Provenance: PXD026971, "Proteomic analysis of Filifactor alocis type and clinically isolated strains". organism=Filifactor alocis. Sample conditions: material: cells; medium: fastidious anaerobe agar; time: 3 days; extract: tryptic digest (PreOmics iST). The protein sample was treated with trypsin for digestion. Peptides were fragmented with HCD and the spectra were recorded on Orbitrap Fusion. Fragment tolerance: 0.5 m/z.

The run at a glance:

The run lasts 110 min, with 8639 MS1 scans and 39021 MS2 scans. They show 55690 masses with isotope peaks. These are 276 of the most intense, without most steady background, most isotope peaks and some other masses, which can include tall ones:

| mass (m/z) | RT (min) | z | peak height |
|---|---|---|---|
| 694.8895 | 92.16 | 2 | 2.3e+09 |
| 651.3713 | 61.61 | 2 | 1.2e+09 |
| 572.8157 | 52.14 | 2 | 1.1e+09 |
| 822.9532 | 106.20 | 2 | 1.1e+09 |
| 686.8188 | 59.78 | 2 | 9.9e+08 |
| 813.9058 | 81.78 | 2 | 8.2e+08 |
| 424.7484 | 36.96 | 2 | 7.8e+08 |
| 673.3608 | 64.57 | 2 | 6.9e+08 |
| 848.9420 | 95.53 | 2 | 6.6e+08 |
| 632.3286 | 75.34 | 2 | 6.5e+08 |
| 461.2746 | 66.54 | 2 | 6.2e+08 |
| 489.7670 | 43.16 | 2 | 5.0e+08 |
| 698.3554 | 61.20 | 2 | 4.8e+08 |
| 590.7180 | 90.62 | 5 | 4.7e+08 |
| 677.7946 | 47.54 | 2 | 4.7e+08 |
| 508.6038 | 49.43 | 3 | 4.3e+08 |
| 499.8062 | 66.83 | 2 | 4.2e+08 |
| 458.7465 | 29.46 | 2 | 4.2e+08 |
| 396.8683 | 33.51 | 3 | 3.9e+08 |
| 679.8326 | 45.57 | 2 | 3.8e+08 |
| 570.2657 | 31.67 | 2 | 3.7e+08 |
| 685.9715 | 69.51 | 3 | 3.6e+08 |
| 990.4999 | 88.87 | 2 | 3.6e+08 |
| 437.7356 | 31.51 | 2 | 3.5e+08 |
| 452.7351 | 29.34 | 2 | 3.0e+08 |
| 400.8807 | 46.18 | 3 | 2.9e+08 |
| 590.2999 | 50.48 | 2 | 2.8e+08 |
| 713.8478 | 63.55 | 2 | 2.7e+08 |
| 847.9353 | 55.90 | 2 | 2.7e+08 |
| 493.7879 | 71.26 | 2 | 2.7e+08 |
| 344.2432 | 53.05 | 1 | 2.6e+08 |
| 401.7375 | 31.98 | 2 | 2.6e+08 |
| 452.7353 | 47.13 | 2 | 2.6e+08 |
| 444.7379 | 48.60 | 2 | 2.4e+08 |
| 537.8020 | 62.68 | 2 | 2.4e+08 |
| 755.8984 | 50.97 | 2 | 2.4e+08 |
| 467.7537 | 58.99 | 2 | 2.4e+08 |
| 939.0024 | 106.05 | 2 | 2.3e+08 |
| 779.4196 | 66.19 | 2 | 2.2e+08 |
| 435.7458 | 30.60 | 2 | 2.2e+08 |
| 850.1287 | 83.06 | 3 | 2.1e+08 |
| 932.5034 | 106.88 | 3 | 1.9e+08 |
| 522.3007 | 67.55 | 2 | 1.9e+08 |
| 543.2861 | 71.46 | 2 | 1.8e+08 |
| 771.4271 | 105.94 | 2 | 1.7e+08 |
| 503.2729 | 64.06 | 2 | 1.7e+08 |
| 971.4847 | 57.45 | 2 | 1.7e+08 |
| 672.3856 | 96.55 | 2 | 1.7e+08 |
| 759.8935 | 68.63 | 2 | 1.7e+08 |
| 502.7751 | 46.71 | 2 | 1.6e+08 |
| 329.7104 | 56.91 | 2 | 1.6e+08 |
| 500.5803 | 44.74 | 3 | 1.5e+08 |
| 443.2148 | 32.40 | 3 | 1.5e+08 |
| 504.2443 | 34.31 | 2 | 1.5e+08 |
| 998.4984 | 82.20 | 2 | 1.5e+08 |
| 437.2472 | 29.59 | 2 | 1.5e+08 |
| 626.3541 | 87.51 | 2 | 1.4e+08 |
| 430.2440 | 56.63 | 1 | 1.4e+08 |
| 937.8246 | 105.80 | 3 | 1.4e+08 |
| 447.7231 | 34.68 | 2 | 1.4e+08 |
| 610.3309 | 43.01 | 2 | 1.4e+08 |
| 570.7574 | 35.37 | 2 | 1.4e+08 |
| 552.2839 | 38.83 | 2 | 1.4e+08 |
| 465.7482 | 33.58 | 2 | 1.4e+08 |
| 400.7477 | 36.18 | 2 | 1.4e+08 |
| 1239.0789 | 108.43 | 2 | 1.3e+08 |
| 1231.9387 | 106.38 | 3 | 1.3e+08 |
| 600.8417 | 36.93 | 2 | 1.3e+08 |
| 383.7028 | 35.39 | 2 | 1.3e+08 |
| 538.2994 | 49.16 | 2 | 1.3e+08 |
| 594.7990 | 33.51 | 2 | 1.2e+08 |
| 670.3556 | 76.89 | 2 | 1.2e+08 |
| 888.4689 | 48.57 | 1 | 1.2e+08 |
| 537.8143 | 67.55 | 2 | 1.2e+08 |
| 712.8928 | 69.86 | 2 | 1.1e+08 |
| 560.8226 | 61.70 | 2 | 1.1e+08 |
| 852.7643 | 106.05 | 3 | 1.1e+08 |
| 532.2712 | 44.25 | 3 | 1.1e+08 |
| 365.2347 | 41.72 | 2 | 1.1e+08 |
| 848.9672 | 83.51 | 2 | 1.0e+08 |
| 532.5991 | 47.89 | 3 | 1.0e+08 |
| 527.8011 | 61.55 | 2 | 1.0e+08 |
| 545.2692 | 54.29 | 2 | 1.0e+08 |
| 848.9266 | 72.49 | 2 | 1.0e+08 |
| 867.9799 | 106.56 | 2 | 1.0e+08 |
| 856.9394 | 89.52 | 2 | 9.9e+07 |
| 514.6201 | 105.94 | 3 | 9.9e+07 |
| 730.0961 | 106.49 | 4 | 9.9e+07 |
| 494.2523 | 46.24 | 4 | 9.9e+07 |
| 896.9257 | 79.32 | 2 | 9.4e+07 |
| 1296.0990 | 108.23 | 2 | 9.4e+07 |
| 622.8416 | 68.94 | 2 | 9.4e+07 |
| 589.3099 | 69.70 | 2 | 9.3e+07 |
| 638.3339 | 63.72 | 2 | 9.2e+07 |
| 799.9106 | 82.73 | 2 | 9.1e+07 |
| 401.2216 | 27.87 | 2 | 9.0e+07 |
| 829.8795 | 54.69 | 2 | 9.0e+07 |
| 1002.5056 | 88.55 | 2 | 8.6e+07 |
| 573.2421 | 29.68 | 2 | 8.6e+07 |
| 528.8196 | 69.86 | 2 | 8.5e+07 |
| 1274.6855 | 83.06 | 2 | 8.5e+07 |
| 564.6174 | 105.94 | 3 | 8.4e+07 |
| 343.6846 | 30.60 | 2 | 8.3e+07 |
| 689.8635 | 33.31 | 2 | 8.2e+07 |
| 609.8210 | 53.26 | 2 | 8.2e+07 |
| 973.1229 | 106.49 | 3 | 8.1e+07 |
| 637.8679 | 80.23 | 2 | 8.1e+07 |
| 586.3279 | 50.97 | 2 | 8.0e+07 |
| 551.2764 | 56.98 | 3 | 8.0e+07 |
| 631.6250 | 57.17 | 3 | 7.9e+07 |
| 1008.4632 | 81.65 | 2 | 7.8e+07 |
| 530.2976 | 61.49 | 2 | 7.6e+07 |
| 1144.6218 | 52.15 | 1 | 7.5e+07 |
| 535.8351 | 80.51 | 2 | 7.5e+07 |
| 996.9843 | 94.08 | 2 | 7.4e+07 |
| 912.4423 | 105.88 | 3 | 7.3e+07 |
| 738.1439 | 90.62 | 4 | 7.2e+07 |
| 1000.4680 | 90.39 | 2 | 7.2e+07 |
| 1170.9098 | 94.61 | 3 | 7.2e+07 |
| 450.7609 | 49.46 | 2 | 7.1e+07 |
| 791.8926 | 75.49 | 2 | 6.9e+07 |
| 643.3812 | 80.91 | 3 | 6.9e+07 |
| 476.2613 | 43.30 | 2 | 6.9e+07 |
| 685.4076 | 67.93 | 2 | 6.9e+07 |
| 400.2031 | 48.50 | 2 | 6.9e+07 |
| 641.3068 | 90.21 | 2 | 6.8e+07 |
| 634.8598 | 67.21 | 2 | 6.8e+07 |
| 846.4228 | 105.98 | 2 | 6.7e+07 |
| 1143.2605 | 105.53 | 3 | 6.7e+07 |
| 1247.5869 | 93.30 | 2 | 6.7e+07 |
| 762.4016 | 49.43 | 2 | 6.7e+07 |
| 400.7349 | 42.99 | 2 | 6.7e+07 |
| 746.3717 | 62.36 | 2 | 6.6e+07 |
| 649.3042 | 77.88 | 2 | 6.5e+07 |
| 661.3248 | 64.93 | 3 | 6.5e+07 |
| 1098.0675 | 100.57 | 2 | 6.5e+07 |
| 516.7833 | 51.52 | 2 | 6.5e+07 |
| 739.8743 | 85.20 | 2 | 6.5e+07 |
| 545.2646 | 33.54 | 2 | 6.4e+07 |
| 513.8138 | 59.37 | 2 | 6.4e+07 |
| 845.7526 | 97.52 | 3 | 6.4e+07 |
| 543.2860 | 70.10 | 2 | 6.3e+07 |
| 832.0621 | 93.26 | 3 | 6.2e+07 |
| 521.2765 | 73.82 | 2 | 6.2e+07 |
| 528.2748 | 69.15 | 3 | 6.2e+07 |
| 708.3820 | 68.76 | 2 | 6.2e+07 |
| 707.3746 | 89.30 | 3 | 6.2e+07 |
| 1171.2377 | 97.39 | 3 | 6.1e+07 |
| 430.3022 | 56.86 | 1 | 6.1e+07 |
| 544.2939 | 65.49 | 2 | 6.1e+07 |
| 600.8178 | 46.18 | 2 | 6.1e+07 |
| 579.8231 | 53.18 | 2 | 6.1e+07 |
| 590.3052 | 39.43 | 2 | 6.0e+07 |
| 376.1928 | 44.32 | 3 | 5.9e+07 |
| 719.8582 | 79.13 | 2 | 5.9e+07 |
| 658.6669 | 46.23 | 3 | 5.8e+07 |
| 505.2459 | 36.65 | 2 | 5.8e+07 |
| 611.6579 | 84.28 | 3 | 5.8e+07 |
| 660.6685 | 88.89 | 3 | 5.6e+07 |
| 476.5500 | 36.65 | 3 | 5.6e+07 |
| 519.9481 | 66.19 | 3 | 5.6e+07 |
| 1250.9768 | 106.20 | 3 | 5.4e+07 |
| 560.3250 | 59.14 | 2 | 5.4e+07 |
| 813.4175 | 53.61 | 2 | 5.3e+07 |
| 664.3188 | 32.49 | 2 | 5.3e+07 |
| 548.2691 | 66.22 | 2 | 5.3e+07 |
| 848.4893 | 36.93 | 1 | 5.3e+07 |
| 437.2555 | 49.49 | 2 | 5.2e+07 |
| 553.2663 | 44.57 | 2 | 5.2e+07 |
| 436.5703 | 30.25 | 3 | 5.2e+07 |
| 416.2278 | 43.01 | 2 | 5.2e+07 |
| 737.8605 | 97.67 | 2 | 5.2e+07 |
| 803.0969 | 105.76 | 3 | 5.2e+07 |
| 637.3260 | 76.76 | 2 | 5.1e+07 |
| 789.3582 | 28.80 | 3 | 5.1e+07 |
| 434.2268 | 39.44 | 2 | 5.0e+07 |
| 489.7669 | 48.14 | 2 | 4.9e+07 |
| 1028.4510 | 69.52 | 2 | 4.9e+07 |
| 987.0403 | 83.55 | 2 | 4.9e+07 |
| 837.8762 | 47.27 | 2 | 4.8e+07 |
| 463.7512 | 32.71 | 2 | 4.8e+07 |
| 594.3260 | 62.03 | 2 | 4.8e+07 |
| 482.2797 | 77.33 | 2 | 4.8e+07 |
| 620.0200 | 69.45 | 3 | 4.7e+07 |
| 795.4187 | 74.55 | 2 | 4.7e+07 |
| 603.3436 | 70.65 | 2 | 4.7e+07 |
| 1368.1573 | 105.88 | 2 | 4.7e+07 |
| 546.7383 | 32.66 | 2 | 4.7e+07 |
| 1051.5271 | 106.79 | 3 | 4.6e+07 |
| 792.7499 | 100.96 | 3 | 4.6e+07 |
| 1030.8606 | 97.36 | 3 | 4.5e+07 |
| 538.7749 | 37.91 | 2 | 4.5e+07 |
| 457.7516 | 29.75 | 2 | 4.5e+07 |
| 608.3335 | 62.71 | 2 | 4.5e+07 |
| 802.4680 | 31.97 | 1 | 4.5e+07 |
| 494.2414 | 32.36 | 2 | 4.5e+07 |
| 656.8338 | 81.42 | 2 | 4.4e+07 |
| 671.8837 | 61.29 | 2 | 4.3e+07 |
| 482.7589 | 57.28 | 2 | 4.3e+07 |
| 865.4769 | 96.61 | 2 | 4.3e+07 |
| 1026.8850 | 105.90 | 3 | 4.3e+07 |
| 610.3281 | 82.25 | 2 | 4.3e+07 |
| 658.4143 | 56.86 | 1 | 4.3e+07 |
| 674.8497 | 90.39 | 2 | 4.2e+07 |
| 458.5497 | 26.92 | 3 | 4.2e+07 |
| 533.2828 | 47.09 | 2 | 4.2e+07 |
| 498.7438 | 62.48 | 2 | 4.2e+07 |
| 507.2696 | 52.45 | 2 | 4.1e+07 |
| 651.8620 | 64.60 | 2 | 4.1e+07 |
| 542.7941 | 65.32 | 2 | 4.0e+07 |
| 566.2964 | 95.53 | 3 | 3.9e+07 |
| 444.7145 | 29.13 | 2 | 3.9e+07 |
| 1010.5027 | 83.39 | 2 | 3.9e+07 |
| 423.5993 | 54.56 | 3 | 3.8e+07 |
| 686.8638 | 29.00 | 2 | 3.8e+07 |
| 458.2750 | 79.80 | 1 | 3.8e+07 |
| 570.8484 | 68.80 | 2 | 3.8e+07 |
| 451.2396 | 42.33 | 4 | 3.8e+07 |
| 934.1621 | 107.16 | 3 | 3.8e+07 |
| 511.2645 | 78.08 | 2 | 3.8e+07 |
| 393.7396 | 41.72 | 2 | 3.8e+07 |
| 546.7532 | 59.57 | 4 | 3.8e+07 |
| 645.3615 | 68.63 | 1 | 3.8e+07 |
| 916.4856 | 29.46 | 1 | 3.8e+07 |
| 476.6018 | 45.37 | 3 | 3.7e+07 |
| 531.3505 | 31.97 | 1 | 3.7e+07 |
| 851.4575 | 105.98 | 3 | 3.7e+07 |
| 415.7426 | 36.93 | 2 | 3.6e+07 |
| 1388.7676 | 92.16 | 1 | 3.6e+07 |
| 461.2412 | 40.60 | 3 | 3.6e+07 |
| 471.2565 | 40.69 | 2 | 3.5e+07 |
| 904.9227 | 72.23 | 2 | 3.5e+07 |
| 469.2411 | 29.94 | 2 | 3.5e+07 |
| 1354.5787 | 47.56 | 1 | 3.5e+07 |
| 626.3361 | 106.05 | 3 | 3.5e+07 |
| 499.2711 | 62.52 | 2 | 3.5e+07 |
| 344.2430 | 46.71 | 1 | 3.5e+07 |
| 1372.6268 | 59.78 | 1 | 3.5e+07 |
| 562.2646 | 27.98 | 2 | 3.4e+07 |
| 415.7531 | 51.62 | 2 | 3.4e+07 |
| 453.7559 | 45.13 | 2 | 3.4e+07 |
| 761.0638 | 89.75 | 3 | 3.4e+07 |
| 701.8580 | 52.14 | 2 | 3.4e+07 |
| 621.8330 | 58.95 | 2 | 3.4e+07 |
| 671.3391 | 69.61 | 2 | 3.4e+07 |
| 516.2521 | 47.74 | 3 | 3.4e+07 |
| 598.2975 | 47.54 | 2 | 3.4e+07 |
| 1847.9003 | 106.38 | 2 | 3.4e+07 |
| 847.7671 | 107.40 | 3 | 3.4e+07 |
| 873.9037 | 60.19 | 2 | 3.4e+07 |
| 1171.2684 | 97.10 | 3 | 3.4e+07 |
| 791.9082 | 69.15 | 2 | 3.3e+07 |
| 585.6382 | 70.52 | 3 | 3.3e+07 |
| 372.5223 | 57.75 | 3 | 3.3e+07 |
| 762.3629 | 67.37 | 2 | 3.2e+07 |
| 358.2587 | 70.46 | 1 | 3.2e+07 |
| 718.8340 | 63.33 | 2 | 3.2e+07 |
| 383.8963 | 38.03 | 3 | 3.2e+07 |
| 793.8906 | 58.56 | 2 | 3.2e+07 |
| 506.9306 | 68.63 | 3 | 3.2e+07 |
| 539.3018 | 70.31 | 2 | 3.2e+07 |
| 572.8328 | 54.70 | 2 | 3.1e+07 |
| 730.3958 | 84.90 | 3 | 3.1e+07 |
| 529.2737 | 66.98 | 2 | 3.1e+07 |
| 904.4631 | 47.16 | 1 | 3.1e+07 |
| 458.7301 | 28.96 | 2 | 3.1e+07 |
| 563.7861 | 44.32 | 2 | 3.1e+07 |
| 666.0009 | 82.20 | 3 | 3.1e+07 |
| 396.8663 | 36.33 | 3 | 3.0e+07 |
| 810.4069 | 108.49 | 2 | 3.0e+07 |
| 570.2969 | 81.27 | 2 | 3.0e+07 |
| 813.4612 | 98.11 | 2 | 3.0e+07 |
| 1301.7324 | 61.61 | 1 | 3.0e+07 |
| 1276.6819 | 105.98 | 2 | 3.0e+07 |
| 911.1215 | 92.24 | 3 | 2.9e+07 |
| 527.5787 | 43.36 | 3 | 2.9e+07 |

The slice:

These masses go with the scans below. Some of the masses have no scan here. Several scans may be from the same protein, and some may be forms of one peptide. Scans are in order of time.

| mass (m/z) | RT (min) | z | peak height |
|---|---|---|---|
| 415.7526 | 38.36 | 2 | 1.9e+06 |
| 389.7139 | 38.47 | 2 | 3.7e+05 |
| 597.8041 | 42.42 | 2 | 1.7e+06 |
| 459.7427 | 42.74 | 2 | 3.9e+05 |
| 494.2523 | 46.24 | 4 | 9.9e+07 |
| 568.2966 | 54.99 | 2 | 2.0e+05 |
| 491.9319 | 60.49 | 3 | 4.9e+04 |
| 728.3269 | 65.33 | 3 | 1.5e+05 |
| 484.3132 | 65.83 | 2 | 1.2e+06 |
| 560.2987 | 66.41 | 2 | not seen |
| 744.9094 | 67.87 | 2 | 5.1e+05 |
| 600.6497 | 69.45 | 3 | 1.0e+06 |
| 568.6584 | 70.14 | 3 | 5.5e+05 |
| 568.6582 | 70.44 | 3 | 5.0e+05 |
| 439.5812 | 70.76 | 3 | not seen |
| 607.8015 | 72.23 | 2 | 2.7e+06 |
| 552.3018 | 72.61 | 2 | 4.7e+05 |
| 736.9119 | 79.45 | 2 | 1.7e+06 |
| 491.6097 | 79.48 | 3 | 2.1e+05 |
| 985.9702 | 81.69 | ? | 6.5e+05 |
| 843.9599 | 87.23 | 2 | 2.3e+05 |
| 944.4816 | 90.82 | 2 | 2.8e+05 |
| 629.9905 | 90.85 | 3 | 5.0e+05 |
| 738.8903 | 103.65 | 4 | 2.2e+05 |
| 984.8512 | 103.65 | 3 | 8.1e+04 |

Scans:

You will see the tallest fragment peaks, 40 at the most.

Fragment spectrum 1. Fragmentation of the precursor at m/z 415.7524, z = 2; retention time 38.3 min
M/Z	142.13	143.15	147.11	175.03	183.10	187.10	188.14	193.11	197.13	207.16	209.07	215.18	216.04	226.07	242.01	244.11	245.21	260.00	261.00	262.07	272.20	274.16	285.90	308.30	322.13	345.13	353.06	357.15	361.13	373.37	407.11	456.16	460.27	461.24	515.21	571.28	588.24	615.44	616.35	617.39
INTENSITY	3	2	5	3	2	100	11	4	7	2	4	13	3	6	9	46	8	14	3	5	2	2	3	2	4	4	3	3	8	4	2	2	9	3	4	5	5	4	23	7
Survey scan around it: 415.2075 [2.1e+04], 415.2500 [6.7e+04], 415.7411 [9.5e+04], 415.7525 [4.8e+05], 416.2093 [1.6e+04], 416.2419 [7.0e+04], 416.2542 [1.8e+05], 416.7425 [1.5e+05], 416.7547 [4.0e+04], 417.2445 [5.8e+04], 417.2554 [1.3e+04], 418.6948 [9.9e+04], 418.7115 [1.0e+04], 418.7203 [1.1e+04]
Best candidate: TITSAIPK (0.70)
Peak labels: 147.11 = y1; 187.10 = a2; 197.13 = b2-H2O; 215.18 = b2; 244.11 = y2; 357.15 = y3; 456.16 = b5-H2O; 515.21 = y5; 616.35 = y6; 617.39 = y6 M+1

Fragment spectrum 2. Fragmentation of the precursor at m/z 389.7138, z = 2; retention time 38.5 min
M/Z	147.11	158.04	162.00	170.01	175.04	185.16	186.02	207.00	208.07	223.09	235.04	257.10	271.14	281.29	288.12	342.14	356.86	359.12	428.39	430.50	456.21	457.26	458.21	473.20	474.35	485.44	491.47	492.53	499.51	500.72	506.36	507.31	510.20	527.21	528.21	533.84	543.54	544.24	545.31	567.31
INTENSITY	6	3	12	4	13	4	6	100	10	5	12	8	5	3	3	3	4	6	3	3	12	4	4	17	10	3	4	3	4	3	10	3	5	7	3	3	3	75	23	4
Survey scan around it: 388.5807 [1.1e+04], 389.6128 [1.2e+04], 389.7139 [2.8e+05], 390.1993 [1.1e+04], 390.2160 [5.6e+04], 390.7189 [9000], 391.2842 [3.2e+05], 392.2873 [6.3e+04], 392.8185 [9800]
Best candidate: SFANALR (0.99)
Peak labels: 158.04 = y1-NH3; 175.04 = y1; 207.00 = a2; 235.04 = b2; 271.14 = y2-NH3; 342.14 = y3-NH3; 359.12 = y3; 456.21 = y4-NH3; 457.26 = y4-NH3 M+1; 473.20 = y4; 527.21 = y5-NH3; 528.21 = y5-NH3 M+1; 544.24 = y5; 545.31 = y5 M+1

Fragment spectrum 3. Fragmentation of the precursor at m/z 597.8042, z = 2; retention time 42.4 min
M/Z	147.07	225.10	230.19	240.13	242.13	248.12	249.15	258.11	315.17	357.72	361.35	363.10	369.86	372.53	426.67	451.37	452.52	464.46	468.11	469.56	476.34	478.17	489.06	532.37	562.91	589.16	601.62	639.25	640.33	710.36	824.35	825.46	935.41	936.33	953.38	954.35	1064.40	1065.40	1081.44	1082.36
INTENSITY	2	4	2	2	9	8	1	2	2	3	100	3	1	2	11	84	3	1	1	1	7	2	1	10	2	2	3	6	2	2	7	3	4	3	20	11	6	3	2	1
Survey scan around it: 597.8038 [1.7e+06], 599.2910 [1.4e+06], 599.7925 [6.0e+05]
Best candidate: IQENAYLDTK (0.99)
Peak labels: 147.07 = y1; 225.10 = b2-NH3; 242.13 = b2; 248.12 = y2; 363.10 = y3; 468.11 = b4-NH3; 476.34 = y4; 532.37 = y9-H2O^2; 639.25 = y5; 640.33 = y5 M+1; 710.36 = y6; 824.35 = y7; 825.46 = y7 M+1; 935.41 = y8-H2O; 953.38 = y8; 954.35 = y8 M+1; 1064.40 = y9-NH3; 1065.40 = y9-NH3 M+1; 1081.44 = y9; 1082.36 = y9 M+1

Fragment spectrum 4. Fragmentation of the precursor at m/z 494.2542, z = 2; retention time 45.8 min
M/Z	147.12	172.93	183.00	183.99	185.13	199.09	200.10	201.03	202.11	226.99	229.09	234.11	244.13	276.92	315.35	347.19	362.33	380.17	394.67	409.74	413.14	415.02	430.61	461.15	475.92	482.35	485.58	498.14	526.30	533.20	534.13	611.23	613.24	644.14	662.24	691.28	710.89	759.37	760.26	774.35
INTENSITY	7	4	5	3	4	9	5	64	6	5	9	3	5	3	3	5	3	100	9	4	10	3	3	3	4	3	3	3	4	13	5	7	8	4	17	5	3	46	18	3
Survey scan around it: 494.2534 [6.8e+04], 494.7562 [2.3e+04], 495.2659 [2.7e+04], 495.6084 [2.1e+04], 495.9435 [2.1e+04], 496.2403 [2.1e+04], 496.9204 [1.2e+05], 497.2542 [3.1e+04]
Best candidate: DLPEGELSK (0.99)
Peak labels: 147.12 = y1; 201.03 = a2; 229.09 = b2; 234.11 = y2; 347.19 = y3; 380.17 = y7^2; 533.20 = y5; 534.13 = y5 M+1; 613.24 = a6; 662.24 = y6; 759.37 = y7; 760.26 = y7 M+1

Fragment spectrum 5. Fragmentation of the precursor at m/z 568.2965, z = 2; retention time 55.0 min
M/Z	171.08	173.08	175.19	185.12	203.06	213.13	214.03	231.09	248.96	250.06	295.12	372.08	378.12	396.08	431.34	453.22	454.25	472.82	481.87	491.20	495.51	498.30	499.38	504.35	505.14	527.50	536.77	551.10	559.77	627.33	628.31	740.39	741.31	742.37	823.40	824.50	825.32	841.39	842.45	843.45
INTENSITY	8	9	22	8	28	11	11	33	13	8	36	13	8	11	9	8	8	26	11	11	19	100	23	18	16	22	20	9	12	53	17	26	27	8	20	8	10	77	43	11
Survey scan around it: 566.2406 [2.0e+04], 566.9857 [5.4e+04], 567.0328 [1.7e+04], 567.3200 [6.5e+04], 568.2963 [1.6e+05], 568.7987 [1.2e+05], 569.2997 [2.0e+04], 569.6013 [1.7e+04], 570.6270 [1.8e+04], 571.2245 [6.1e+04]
Best candidate: M[Oxidation]M[Oxidation]TLEPIIR (0.99)
Peak labels: 175.19 = y1; 295.12 = b2; 378.12 = b3-H2O; 396.08 = b3; 491.20 = b4-H2O; 498.30 = y4; 499.38 = y4 M+1; 627.33 = y5; 628.31 = y5 M+1; 740.39 = y6; 841.39 = y7; 842.45 = y7 M+1

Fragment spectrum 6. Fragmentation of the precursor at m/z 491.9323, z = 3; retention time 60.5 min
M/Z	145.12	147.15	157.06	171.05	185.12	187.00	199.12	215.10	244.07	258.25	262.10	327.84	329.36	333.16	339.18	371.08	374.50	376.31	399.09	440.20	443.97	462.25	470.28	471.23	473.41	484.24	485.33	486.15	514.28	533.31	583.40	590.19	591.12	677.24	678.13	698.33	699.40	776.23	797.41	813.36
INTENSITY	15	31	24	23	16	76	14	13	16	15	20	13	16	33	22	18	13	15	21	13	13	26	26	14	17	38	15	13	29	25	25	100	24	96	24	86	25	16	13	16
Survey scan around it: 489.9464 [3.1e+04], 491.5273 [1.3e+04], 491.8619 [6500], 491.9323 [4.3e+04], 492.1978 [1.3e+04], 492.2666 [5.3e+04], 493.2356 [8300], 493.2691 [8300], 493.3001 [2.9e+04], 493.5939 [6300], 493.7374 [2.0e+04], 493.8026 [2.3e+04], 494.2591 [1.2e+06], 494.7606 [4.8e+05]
Best candidate: no confident match

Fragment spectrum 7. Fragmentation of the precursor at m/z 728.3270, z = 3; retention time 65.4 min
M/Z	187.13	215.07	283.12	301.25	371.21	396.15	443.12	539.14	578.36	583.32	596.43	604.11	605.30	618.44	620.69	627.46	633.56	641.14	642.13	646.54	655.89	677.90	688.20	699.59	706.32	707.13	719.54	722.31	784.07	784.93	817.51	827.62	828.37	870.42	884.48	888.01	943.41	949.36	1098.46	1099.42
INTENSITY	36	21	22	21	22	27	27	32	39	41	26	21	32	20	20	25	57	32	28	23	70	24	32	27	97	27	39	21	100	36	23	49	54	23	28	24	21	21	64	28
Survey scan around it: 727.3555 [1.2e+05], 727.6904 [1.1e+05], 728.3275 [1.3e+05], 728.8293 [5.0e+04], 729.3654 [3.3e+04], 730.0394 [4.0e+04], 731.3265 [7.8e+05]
Best candidate: unassigned

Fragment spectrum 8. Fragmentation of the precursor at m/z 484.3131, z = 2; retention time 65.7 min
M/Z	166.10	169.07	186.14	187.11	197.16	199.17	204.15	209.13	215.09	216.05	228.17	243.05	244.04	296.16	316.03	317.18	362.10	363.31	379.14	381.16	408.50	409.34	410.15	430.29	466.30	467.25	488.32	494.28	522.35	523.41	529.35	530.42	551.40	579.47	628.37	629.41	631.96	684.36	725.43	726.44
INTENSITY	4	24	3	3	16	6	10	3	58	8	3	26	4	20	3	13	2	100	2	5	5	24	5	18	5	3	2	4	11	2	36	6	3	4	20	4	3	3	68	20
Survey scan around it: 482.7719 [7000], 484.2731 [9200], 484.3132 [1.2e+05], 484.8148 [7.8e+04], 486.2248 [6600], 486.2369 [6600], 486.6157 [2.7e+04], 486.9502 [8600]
Best candidate: LEPVVLIGK (0.99)
Peak labels: 186.14 = y2-H2O; 187.11 = y2-NH3; 204.15 = y2; 215.09 = a2; 243.05 = b2; 317.18 = y3; 363.31 = y7^2; 430.29 = y4; 529.35 = y5; 530.42 = y5 M+1; 628.37 = y6; 629.41 = y6 M+1; 725.43 = y7; 726.44 = y7 M+1

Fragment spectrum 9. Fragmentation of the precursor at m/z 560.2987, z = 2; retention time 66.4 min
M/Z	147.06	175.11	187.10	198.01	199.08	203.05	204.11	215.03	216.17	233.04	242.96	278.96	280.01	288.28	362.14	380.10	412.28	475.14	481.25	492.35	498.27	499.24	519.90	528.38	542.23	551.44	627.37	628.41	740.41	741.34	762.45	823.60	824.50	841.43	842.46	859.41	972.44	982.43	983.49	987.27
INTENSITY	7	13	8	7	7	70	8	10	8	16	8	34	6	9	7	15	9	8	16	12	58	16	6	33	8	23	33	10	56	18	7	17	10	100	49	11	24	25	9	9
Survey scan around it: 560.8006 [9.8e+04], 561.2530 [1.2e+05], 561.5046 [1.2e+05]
Compared with scan 5, this peptide measures about 16.00 Da lighter. The peaks in common include that scan's y1, y4, y5, y6 and y7. Shifted by that mass: that scan's b2 to 278.96, b3 to 380.10.
Best candidate: M[Oxidation]MTLEPIIR (0.85); or MM[Oxidation]TLEPIIR (0.15)
Peak labels, assuming the first: 175.11 = y1; 278.96 = b2; 288.28 = y2; 362.14 = b3-H2O; 380.10 = b3; 412.28 = y7-H2O^2; 475.14 = b4-H2O; 481.25 = y4-NH3; 498.27 = y4; 499.24 = y4 M+1; 551.44 = precursor-H2O^2; 627.37 = y5; 628.41 = y5 M+1; 740.41 = y6; 741.34 = y6 M+1; 841.43 = y7; 842.46 = y7 M+1; 972.44 = y8

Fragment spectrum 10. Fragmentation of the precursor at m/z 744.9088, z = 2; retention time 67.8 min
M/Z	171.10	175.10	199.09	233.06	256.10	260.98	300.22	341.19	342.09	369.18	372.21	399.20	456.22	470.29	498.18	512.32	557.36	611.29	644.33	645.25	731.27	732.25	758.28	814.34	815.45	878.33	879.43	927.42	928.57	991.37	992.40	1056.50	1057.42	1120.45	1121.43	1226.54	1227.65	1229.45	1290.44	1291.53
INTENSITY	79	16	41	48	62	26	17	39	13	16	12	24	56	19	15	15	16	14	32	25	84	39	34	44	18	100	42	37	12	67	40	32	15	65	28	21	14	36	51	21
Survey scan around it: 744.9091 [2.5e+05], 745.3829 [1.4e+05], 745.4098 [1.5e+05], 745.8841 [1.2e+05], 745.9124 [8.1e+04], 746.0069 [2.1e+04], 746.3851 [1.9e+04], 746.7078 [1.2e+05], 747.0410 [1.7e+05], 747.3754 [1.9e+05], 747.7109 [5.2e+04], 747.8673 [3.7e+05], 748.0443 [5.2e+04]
Best candidate: VVGLEIM[Oxidation]SSTPALR (0.99)
Peak labels: 171.10 = a2; 175.10 = y1; 199.09 = b2; 256.10 = b3; 341.19 = a4 or y3-H2O; 369.18 = b4; 456.22 = y4; 470.29 = a5; 498.18 = b5; 557.36 = y5; 611.29 = b6; 644.33 = y6; 731.27 = y7; 732.25 = y7 M+1; 758.28 = b7; 878.33 = y8; 879.43 = y8 M+1; 991.37 = y9; 992.40 = y9 M+1; 1120.45 = y10; 1121.43 = y10 M+1; 1290.44 = y12; 1291.53 = y12 M+1

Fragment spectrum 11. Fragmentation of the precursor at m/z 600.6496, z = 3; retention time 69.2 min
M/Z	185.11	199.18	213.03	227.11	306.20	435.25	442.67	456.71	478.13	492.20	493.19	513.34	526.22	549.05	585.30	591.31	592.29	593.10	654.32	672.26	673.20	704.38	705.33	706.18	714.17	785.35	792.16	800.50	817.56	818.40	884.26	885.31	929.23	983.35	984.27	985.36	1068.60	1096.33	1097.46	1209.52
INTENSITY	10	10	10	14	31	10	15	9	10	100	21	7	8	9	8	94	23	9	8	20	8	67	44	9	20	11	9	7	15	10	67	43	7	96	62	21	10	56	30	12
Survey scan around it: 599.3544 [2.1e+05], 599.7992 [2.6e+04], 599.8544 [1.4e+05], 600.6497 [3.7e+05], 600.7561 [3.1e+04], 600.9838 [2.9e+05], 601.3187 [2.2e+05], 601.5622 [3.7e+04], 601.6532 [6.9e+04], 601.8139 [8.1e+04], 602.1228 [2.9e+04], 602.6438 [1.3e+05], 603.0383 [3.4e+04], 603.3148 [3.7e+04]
Best candidate: ASLREDPDVILVGEMR (0.99)
Peak labels: 306.20 = y2; 435.25 = y3; 442.67 = b8^2; 492.20 = y4; 493.19 = y4 M+1; 549.05 = b10^2; 591.31 = y5; 592.29 = y5 M+1; 654.32 = b6-H2O; 672.26 = b6; 673.20 = b6 M+1; 704.38 = y6; 800.50 = y7-NH3; 817.56 = y7; 818.40 = y7 M+1; 884.26 = b8; 885.31 = b8 M+1; 983.35 = b9; 984.27 = b9 M+1; 1096.33 = b10; 1097.46 = b10 M+1; 1209.52 = b11

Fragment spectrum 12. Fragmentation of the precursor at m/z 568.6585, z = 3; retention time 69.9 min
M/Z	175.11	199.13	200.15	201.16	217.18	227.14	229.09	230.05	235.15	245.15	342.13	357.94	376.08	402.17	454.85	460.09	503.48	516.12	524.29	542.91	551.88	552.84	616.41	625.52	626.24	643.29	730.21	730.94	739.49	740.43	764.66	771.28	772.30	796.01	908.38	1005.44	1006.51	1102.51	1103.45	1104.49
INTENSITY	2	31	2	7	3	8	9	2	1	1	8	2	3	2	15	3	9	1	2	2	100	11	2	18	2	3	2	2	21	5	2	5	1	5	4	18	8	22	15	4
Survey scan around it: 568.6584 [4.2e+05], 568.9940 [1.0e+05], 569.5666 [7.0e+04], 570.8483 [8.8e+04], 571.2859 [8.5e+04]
Best candidate: IIDIFPPHQQLQVR (0.99)
Peak labels: 199.13 = a2; 227.14 = b2; 342.13 = b3; 402.17 = y3; 454.85 = y7^2; 503.48 = y8^2; 551.88 = y9^2; 616.41 = y10-H2O^2; 625.52 = y10^2; 626.24 = y5-NH3; 643.29 = y5; 739.49 = y12^2; 771.28 = y6; 772.30 = y6 M+1; 796.01 = y13^2; 908.38 = y7; 1005.44 = y8; 1006.51 = y8 M+1; 1102.51 = y9; 1103.45 = y9 M+1

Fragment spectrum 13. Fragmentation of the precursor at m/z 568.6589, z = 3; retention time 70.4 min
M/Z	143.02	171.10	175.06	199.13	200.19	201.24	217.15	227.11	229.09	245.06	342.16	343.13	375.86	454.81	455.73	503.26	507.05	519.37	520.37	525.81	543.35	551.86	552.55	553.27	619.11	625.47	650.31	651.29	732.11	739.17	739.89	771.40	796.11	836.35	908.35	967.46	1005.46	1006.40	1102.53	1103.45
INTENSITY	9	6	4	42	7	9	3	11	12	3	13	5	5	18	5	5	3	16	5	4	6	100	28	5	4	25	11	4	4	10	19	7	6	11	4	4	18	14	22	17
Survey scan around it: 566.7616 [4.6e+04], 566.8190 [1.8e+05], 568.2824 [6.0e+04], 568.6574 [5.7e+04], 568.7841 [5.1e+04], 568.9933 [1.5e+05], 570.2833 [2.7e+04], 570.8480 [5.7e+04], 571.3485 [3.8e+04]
Same precursor as scan 12 and at about the same time. Shared peaks include that scan's y7^2, y8, y8^2, y9, y9^2, y10^2, y12^2 and y13^2.
Best candidate: IIDIFPPHQQLQVR (0.99)
Peak labels: 175.06 = y1; 199.13 = a2; 227.11 = b2; 342.16 = b3; 454.81 = y7^2; 503.26 = y8^2; 551.86 = y9^2; 625.47 = y10^2; 739.89 = y12^2; 771.40 = y6; 796.11 = y13^2; 908.35 = y7; 1005.46 = y8; 1006.40 = y8 M+1; 1102.53 = y9; 1103.45 = y9 M+1

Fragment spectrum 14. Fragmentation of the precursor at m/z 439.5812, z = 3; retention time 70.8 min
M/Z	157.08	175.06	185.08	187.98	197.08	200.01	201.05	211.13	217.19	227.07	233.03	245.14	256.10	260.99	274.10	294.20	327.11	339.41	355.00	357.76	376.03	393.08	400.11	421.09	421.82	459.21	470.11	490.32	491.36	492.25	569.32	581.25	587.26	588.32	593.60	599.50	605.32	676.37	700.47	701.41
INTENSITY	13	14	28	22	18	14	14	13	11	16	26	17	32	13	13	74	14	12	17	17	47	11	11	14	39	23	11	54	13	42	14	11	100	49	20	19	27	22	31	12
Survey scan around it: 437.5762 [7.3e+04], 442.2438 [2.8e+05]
Best candidate: MEDLKLPPVFK (0.99)
Peak labels: 233.03 = a2; 294.20 = y2; 376.03 = b3; 490.32 = y4; 491.36 = y4 M+1; 587.26 = y5; 588.32 = y5 M+1; 593.60 = y10^2; 700.47 = y6; 701.41 = y6 M+1

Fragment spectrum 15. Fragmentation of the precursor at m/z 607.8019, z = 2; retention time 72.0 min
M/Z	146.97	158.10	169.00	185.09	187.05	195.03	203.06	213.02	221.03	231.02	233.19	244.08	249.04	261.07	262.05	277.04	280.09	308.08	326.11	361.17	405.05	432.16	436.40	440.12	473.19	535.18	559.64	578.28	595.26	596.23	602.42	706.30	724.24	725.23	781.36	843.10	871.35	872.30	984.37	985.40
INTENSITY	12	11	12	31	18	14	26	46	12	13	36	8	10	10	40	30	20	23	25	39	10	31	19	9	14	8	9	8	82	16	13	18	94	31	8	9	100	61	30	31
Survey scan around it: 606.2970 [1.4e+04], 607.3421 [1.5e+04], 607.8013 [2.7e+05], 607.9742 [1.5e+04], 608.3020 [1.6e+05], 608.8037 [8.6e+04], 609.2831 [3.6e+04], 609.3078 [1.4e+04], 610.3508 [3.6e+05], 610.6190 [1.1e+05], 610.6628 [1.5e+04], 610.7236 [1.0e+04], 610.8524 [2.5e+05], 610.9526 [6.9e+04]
Best candidate: ETLFEYAVDK (0.99)
Peak labels: 146.97 = y1; 203.06 = a2; 213.02 = b2-H2O; 231.02 = b2; 244.08 = y2-H2O; 262.05 = y2; 326.11 = b3-H2O; 361.17 = y3; 432.16 = y4; 436.40 = y7^2; 473.19 = b4-H2O; 578.28 = y5-NH3; 595.26 = y5; 596.23 = y5 M+1; 706.30 = y6-H2O; 724.24 = y6; 725.23 = y6 M+1; 871.35 = y7; 872.30 = y7 M+1; 984.37 = y8

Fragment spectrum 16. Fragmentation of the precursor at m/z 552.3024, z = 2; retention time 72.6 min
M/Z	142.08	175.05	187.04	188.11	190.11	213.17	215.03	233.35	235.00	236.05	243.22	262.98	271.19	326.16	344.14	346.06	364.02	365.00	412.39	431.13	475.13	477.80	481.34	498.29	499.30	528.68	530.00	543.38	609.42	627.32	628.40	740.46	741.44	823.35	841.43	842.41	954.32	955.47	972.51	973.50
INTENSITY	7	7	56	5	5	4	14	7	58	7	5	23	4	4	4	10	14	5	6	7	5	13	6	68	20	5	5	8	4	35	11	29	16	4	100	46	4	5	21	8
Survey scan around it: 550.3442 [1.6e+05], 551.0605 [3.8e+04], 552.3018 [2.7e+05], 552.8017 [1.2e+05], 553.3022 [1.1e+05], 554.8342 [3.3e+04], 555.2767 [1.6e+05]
Against scan 9, the neutral mass is about 15.99 Da lighter. The peaks in common include that scan's y1, y4, y5, y6, y7 and y8. Shifted by that mass: scan 9's b2 to 262.98, b3 to 364.02.
Best candidate: MMTLEPIIR (0.99)
Peak labels: 175.05 = y1; 235.00 = a2; 262.98 = b2; 271.19 = y2-NH3; 346.06 = b3-H2O; 364.02 = b3; 365.00 = b3 M+1; 477.80 = y8-H2O^2; 481.34 = y4-NH3; 498.29 = y4; 499.30 = y4 M+1; 543.38 = precursor-H2O^2; 609.42 = y5-H2O; 627.32 = y5; 628.40 = y5 M+1; 740.46 = y6; 741.44 = y6 M+1; 823.35 = y7-H2O; 841.43 = y7; 842.41 = y7 M+1; 955.47 = y8-NH3; 972.51 = y8; 973.50 = y8 M+1

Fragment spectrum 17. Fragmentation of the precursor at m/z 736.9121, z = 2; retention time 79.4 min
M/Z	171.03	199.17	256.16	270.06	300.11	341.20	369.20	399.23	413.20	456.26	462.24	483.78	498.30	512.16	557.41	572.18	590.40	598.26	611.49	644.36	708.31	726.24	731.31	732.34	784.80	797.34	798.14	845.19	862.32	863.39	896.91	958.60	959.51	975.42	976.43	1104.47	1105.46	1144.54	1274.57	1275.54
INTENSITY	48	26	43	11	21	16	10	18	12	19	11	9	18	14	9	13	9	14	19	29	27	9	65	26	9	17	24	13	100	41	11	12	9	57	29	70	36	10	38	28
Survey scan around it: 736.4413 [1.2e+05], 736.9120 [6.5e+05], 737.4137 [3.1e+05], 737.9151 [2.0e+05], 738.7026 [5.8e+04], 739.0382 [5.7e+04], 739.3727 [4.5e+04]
Compared with scan 10, the neutral mass is about 15.99 Da lighter. Shared peaks include that scan's b3, b4, b5, b6, y4, y5, y6 and y7. Shifted by that mass: that scan's y8 to 862.32, y9 to 975.42, y10 to 1104.47, y12 to 1274.57.
Best candidate: VVGLEIMSSTPALR (0.99)
Peak labels: 171.03 = a2; 199.17 = b2; 256.16 = b3; 270.06 = y2-H2O; 341.20 = a4 or y3-H2O; 369.20 = b4; 456.26 = y4; 498.30 = b5; 557.41 = y5; 611.49 = b6; 644.36 = y6; 731.31 = y7; 732.34 = y7 M+1; 862.32 = y8; 863.39 = y8 M+1; 975.42 = y9; 976.43 = y9 M+1; 1104.47 = y10; 1105.46 = y10 M+1; 1274.57 = y12; 1275.54 = y12 M+1

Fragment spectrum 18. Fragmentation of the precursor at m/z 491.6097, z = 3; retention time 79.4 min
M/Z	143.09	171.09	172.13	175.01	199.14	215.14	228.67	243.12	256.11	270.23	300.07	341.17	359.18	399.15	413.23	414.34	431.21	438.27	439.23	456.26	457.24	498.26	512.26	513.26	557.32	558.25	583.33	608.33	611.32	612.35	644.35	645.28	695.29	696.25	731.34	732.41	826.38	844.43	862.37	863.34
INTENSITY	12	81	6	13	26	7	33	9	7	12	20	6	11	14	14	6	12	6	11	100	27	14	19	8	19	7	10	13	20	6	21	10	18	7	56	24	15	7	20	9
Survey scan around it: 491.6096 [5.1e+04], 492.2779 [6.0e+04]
The same neutral mass as scan 17, in a different charge state and at about the same time. The peaks in common include scan 17's b3, b5, b6, y4, y5, y6, y7 and y8.
Best candidate: VVGLEIMSSTPALR (0.99)
Peak labels: 171.09 = a2; 175.01 = y1; 199.14 = b2; 228.67 = y4^2; 256.11 = b3; 270.23 = y2-H2O or y5-H2O^2; 359.18 = y3; 438.27 = y4-H2O; 439.23 = y4-NH3; 456.26 = y4; 457.24 = y4 M+1; 498.26 = b5; 557.32 = y5; 558.25 = y5 M+1; 583.33 = a6; 611.32 = b6; 612.35 = b6 M+1; 644.35 = y6; 645.28 = y6 M+1; 731.34 = y7; 732.41 = y7 M+1; 844.43 = y8-H2O; 862.37 = y8; 863.34 = y8 M+1

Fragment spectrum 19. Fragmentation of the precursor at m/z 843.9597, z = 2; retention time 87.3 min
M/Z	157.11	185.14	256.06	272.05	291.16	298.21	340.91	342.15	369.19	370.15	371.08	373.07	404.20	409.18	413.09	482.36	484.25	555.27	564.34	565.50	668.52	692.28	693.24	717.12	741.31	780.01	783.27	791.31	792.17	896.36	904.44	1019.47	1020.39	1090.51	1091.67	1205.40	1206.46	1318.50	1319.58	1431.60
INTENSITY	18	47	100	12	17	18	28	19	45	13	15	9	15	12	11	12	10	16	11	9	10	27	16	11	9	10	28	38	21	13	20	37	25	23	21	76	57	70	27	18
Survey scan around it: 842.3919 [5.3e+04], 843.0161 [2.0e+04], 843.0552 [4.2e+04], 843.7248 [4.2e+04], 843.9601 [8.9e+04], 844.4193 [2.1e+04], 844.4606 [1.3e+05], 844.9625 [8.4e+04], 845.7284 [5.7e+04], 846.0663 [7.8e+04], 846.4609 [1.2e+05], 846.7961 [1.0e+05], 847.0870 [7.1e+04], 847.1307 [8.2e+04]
Best candidate: IAALLDADIVQC[Carbamidomethyl]IGSK (0.99)
Peak labels: 157.11 = a2; 185.14 = b2; 256.06 = b3; 291.16 = y3; 369.19 = b4; 370.15 = b4 M+1; 404.20 = y4; 482.36 = b5; 564.34 = y5; 668.52 = b7; 692.28 = y6; 783.27 = b8; 791.31 = y7; 792.17 = y7 M+1; 896.36 = b9; 904.44 = y8; 1019.47 = y9; 1020.39 = y9 M+1; 1090.51 = y10; 1205.40 = y11; 1206.46 = y11 M+1; 1318.50 = y12; 1319.58 = y12 M+1; 1431.60 = y13

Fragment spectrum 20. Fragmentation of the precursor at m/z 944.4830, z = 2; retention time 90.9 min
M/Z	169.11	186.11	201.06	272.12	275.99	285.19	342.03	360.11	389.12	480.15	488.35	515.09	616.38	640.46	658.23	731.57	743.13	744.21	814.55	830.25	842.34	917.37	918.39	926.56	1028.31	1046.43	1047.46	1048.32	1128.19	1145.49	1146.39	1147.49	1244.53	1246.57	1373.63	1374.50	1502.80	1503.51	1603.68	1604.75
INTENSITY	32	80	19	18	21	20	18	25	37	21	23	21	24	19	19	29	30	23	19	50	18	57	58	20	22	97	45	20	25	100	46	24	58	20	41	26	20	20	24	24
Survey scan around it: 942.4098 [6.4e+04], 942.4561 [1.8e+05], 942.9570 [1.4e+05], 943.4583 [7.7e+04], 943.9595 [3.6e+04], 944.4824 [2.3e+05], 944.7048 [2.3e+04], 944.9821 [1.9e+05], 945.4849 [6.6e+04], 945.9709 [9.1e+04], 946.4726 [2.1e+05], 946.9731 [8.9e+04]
Best candidate: GQVTEEVVESVDQVLEK (0.99)
Peak labels: 186.11 = b2; 275.99 = y2; 285.19 = b3; 389.12 = y3; 488.35 = y4; 515.09 = b5; 616.38 = y5; 743.13 = b7; 830.25 = y7; 842.34 = b8; 917.37 = y8; 1046.43 = y9; 1047.46 = y9 M+1; 1145.49 = y10; 1146.39 = y10 M+1; 1244.53 = y11; 1373.63 = y12; 1374.50 = y12 M+1; 1502.80 = y13; 1603.68 = y14; 1604.75 = y14 M+1

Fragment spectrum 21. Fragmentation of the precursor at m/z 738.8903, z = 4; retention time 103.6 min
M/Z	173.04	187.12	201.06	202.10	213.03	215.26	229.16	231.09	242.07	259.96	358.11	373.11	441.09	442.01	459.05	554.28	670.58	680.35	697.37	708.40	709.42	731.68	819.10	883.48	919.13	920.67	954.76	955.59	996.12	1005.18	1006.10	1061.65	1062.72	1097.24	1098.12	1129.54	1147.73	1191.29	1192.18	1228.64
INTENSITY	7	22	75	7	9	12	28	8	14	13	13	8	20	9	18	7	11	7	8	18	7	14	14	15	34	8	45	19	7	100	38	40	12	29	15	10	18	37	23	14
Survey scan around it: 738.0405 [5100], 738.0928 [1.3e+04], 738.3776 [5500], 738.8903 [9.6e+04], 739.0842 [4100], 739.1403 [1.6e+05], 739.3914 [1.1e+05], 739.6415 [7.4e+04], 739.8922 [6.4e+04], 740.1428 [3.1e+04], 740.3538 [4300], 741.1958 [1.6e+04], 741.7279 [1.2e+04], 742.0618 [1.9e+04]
Best candidate: DLETISTAITAAETGHLVMSTLHTIGAAK (0.98)
Peak labels: 201.06 = a2; 229.16 = b2; 358.11 = b3; 441.09 = b4-H2O or y5-H2O; 459.05 = b4 or y5; 554.28 = b5-H2O; 670.58 = y20^3; 680.35 = y7-NH3; 697.37 = y7; 708.40 = y21^3; 731.68 = y22^3 or y14-NH3^2; 819.10 = y16^2; 883.48 = y17^2; 919.13 = y18^2; 954.76 = y19^2; 996.12 = y20-H2O^2; 1005.18 = y20^2; 1061.65 = y21^2; 1097.24 = y22^2; 1129.54 = y11; 1147.73 = y23^2; 1191.29 = y24^2; 1228.64 = y12

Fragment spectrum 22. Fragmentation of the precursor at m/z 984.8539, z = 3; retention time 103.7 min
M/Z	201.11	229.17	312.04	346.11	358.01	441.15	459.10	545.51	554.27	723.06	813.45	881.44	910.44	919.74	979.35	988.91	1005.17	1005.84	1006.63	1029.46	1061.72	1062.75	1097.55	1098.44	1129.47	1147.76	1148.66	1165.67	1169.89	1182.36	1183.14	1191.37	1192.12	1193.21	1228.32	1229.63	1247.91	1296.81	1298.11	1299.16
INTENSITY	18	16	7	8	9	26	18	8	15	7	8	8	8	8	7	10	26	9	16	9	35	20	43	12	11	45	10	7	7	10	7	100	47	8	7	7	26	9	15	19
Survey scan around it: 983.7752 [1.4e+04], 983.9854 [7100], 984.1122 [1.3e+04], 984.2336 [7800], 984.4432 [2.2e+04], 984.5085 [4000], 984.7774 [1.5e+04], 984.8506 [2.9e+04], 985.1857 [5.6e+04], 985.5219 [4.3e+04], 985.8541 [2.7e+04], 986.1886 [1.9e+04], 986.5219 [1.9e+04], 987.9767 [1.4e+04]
Same neutral mass as scan 21, at another charge and at about the same time. The peaks in common include scan 21's b3, y11, y20^2, y21^2, y22^2, y23^2 and y24^2.
Best candidate: DLETISTAITAAETGHLVMSTLHTIGAAK (0.90)
Peak labels: 201.11 = a2 or y2-NH3; 346.11 = y4; 358.01 = b3; 441.15 = y5-H2O or b4-H2O; 459.10 = b4 or y5; 554.27 = b5-H2O; 1005.17 = y20^2; 1061.72 = y21^2; 1097.55 = y22^2; 1129.47 = y11; 1147.76 = y23^2; 1191.37 = y24^2; 1247.91 = y25^2 or b24^2; 1298.11 = y26^2

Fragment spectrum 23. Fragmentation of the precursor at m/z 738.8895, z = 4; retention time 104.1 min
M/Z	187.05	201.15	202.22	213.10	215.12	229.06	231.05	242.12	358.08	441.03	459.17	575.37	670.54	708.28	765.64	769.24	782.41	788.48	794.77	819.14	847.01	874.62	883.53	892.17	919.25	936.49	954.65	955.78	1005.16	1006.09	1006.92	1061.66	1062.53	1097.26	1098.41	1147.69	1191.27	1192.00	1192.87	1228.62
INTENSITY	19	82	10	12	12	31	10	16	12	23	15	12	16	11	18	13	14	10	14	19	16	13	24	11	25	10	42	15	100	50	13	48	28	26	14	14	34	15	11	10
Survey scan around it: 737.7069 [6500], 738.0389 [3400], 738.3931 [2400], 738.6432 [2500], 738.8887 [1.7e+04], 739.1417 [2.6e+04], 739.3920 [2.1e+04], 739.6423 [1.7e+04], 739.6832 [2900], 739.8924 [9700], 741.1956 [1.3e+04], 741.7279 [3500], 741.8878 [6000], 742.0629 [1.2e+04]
Same precursor as scan 21 and at about the same time. The peaks in common include that scan's y19^2, y20^2, y20^3, y21^2, y21^3, y22^2, y23^2 and y24^2.
Best candidate: DLETISTAITAAETGHLVMSTLHTIGAAK (0.98)
Peak labels: 201.15 = a2; 229.06 = b2; 358.08 = b3; 459.17 = y5 or b4; 670.54 = y20^3; 708.28 = y21^3; 765.64 = y23^3; 794.77 = y24^3; 819.14 = y16^2; 874.62 = y17-H2O^2; 883.53 = y17^2; 919.25 = y18^2; 936.49 = b28^3; 954.65 = y19^2; 1005.16 = y20^2; 1061.66 = y21^2; 1097.26 = y22^2; 1147.69 = y23^2; 1191.27 = y24^2; 1228.62 = y12

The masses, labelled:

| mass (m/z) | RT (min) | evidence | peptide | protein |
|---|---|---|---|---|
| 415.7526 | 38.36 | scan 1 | TITSAIPK (uncertain) | Twitching motility protein (D6GS69), if the peptide is right |
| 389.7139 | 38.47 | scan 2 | SFANALR | Twitching motility protein (D6GS69) |
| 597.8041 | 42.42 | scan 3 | IQENAYLDTK | RNA-binding protein, YhbY family (D6GSC5) |
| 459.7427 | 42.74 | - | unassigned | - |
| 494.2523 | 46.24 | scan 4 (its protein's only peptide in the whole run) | DLPEGELSK | rnc (rests on one peptide) |
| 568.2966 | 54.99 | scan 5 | M[Oxidation]M[Oxidation]TLEPIIR | Twitching motility protein (D6GS69) |
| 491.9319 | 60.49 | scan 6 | unassigned | - |
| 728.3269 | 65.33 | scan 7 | unassigned | - |
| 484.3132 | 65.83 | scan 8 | LEPVVLIGK | RNA-binding protein, YhbY family (D6GSC5) |
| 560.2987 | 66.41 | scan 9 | M[Oxidation]MTLEPIIR (site uncertain) | Twitching motility protein (D6GS69) |
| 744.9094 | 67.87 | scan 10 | VVGLEIM[Oxidation]SSTPALR | Twitching motility protein (D6GS69) |
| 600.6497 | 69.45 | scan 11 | ASLREDPDVILVGEMR | Twitching motility protein (D6GS69) |
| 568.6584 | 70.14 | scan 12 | IIDIFPPHQQLQVR | Twitching motility protein (D6GS69) |
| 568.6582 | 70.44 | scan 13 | IIDIFPPHQQLQVR | Twitching motility protein (D6GS69) |
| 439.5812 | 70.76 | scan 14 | MEDLKLPPVFK | Twitching motility protein (D6GS69) |
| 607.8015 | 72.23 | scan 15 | ETLFEYAVDK | Twitching motility protein (D6GS69) |
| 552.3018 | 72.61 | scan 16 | MMTLEPIIR | Twitching motility protein (D6GS69) |
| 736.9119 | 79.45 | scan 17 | VVGLEIMSSTPALR | Twitching motility protein (D6GS69) |
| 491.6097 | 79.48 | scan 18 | VVGLEIMSSTPALR | Twitching motility protein (D6GS69) |
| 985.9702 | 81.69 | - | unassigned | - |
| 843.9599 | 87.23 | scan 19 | IAALLDADIVQC[Carbamidomethyl]IGSK | RNA-binding protein, YhbY family (D6GSC5) |
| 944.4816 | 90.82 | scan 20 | GQVTEEVVESVDQVLEK | RNA-binding protein, YhbY family (D6GSC5) |
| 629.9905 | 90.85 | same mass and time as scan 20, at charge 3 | GQVTEEVVESVDQVLEK | RNA-binding protein, YhbY family (D6GSC5) |
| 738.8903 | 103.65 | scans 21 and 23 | DLETISTAITAAETGHLVMSTLHTIGAAK | Twitching motility protein (D6GS69) |
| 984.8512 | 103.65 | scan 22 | DLETISTAITAAETGHLVMSTLHTIGAAK | Twitching motility protein (D6GS69) |

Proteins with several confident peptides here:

- Scans 2, 5, 9, 10, 11, 12, 13, 14, 15, 16, 17, 18, 21, 22 and 23: 8 peptides of Twitching motility protein (HMPREF0389_00425, D6GS69). These scans cover residues 1-9, 107-117, 185-236, 241-254, 279-292 and 334-343 of its 352 residues. Scan 1 may belong here too.
- Scans 3, 8, 19 and 20: 4 peptides of RNA-binding protein, YhbY family (HMPREF0389_00482, D6GSC5). These scans cover residues 17-42, 50-59 and 65-80 of its 95 residues.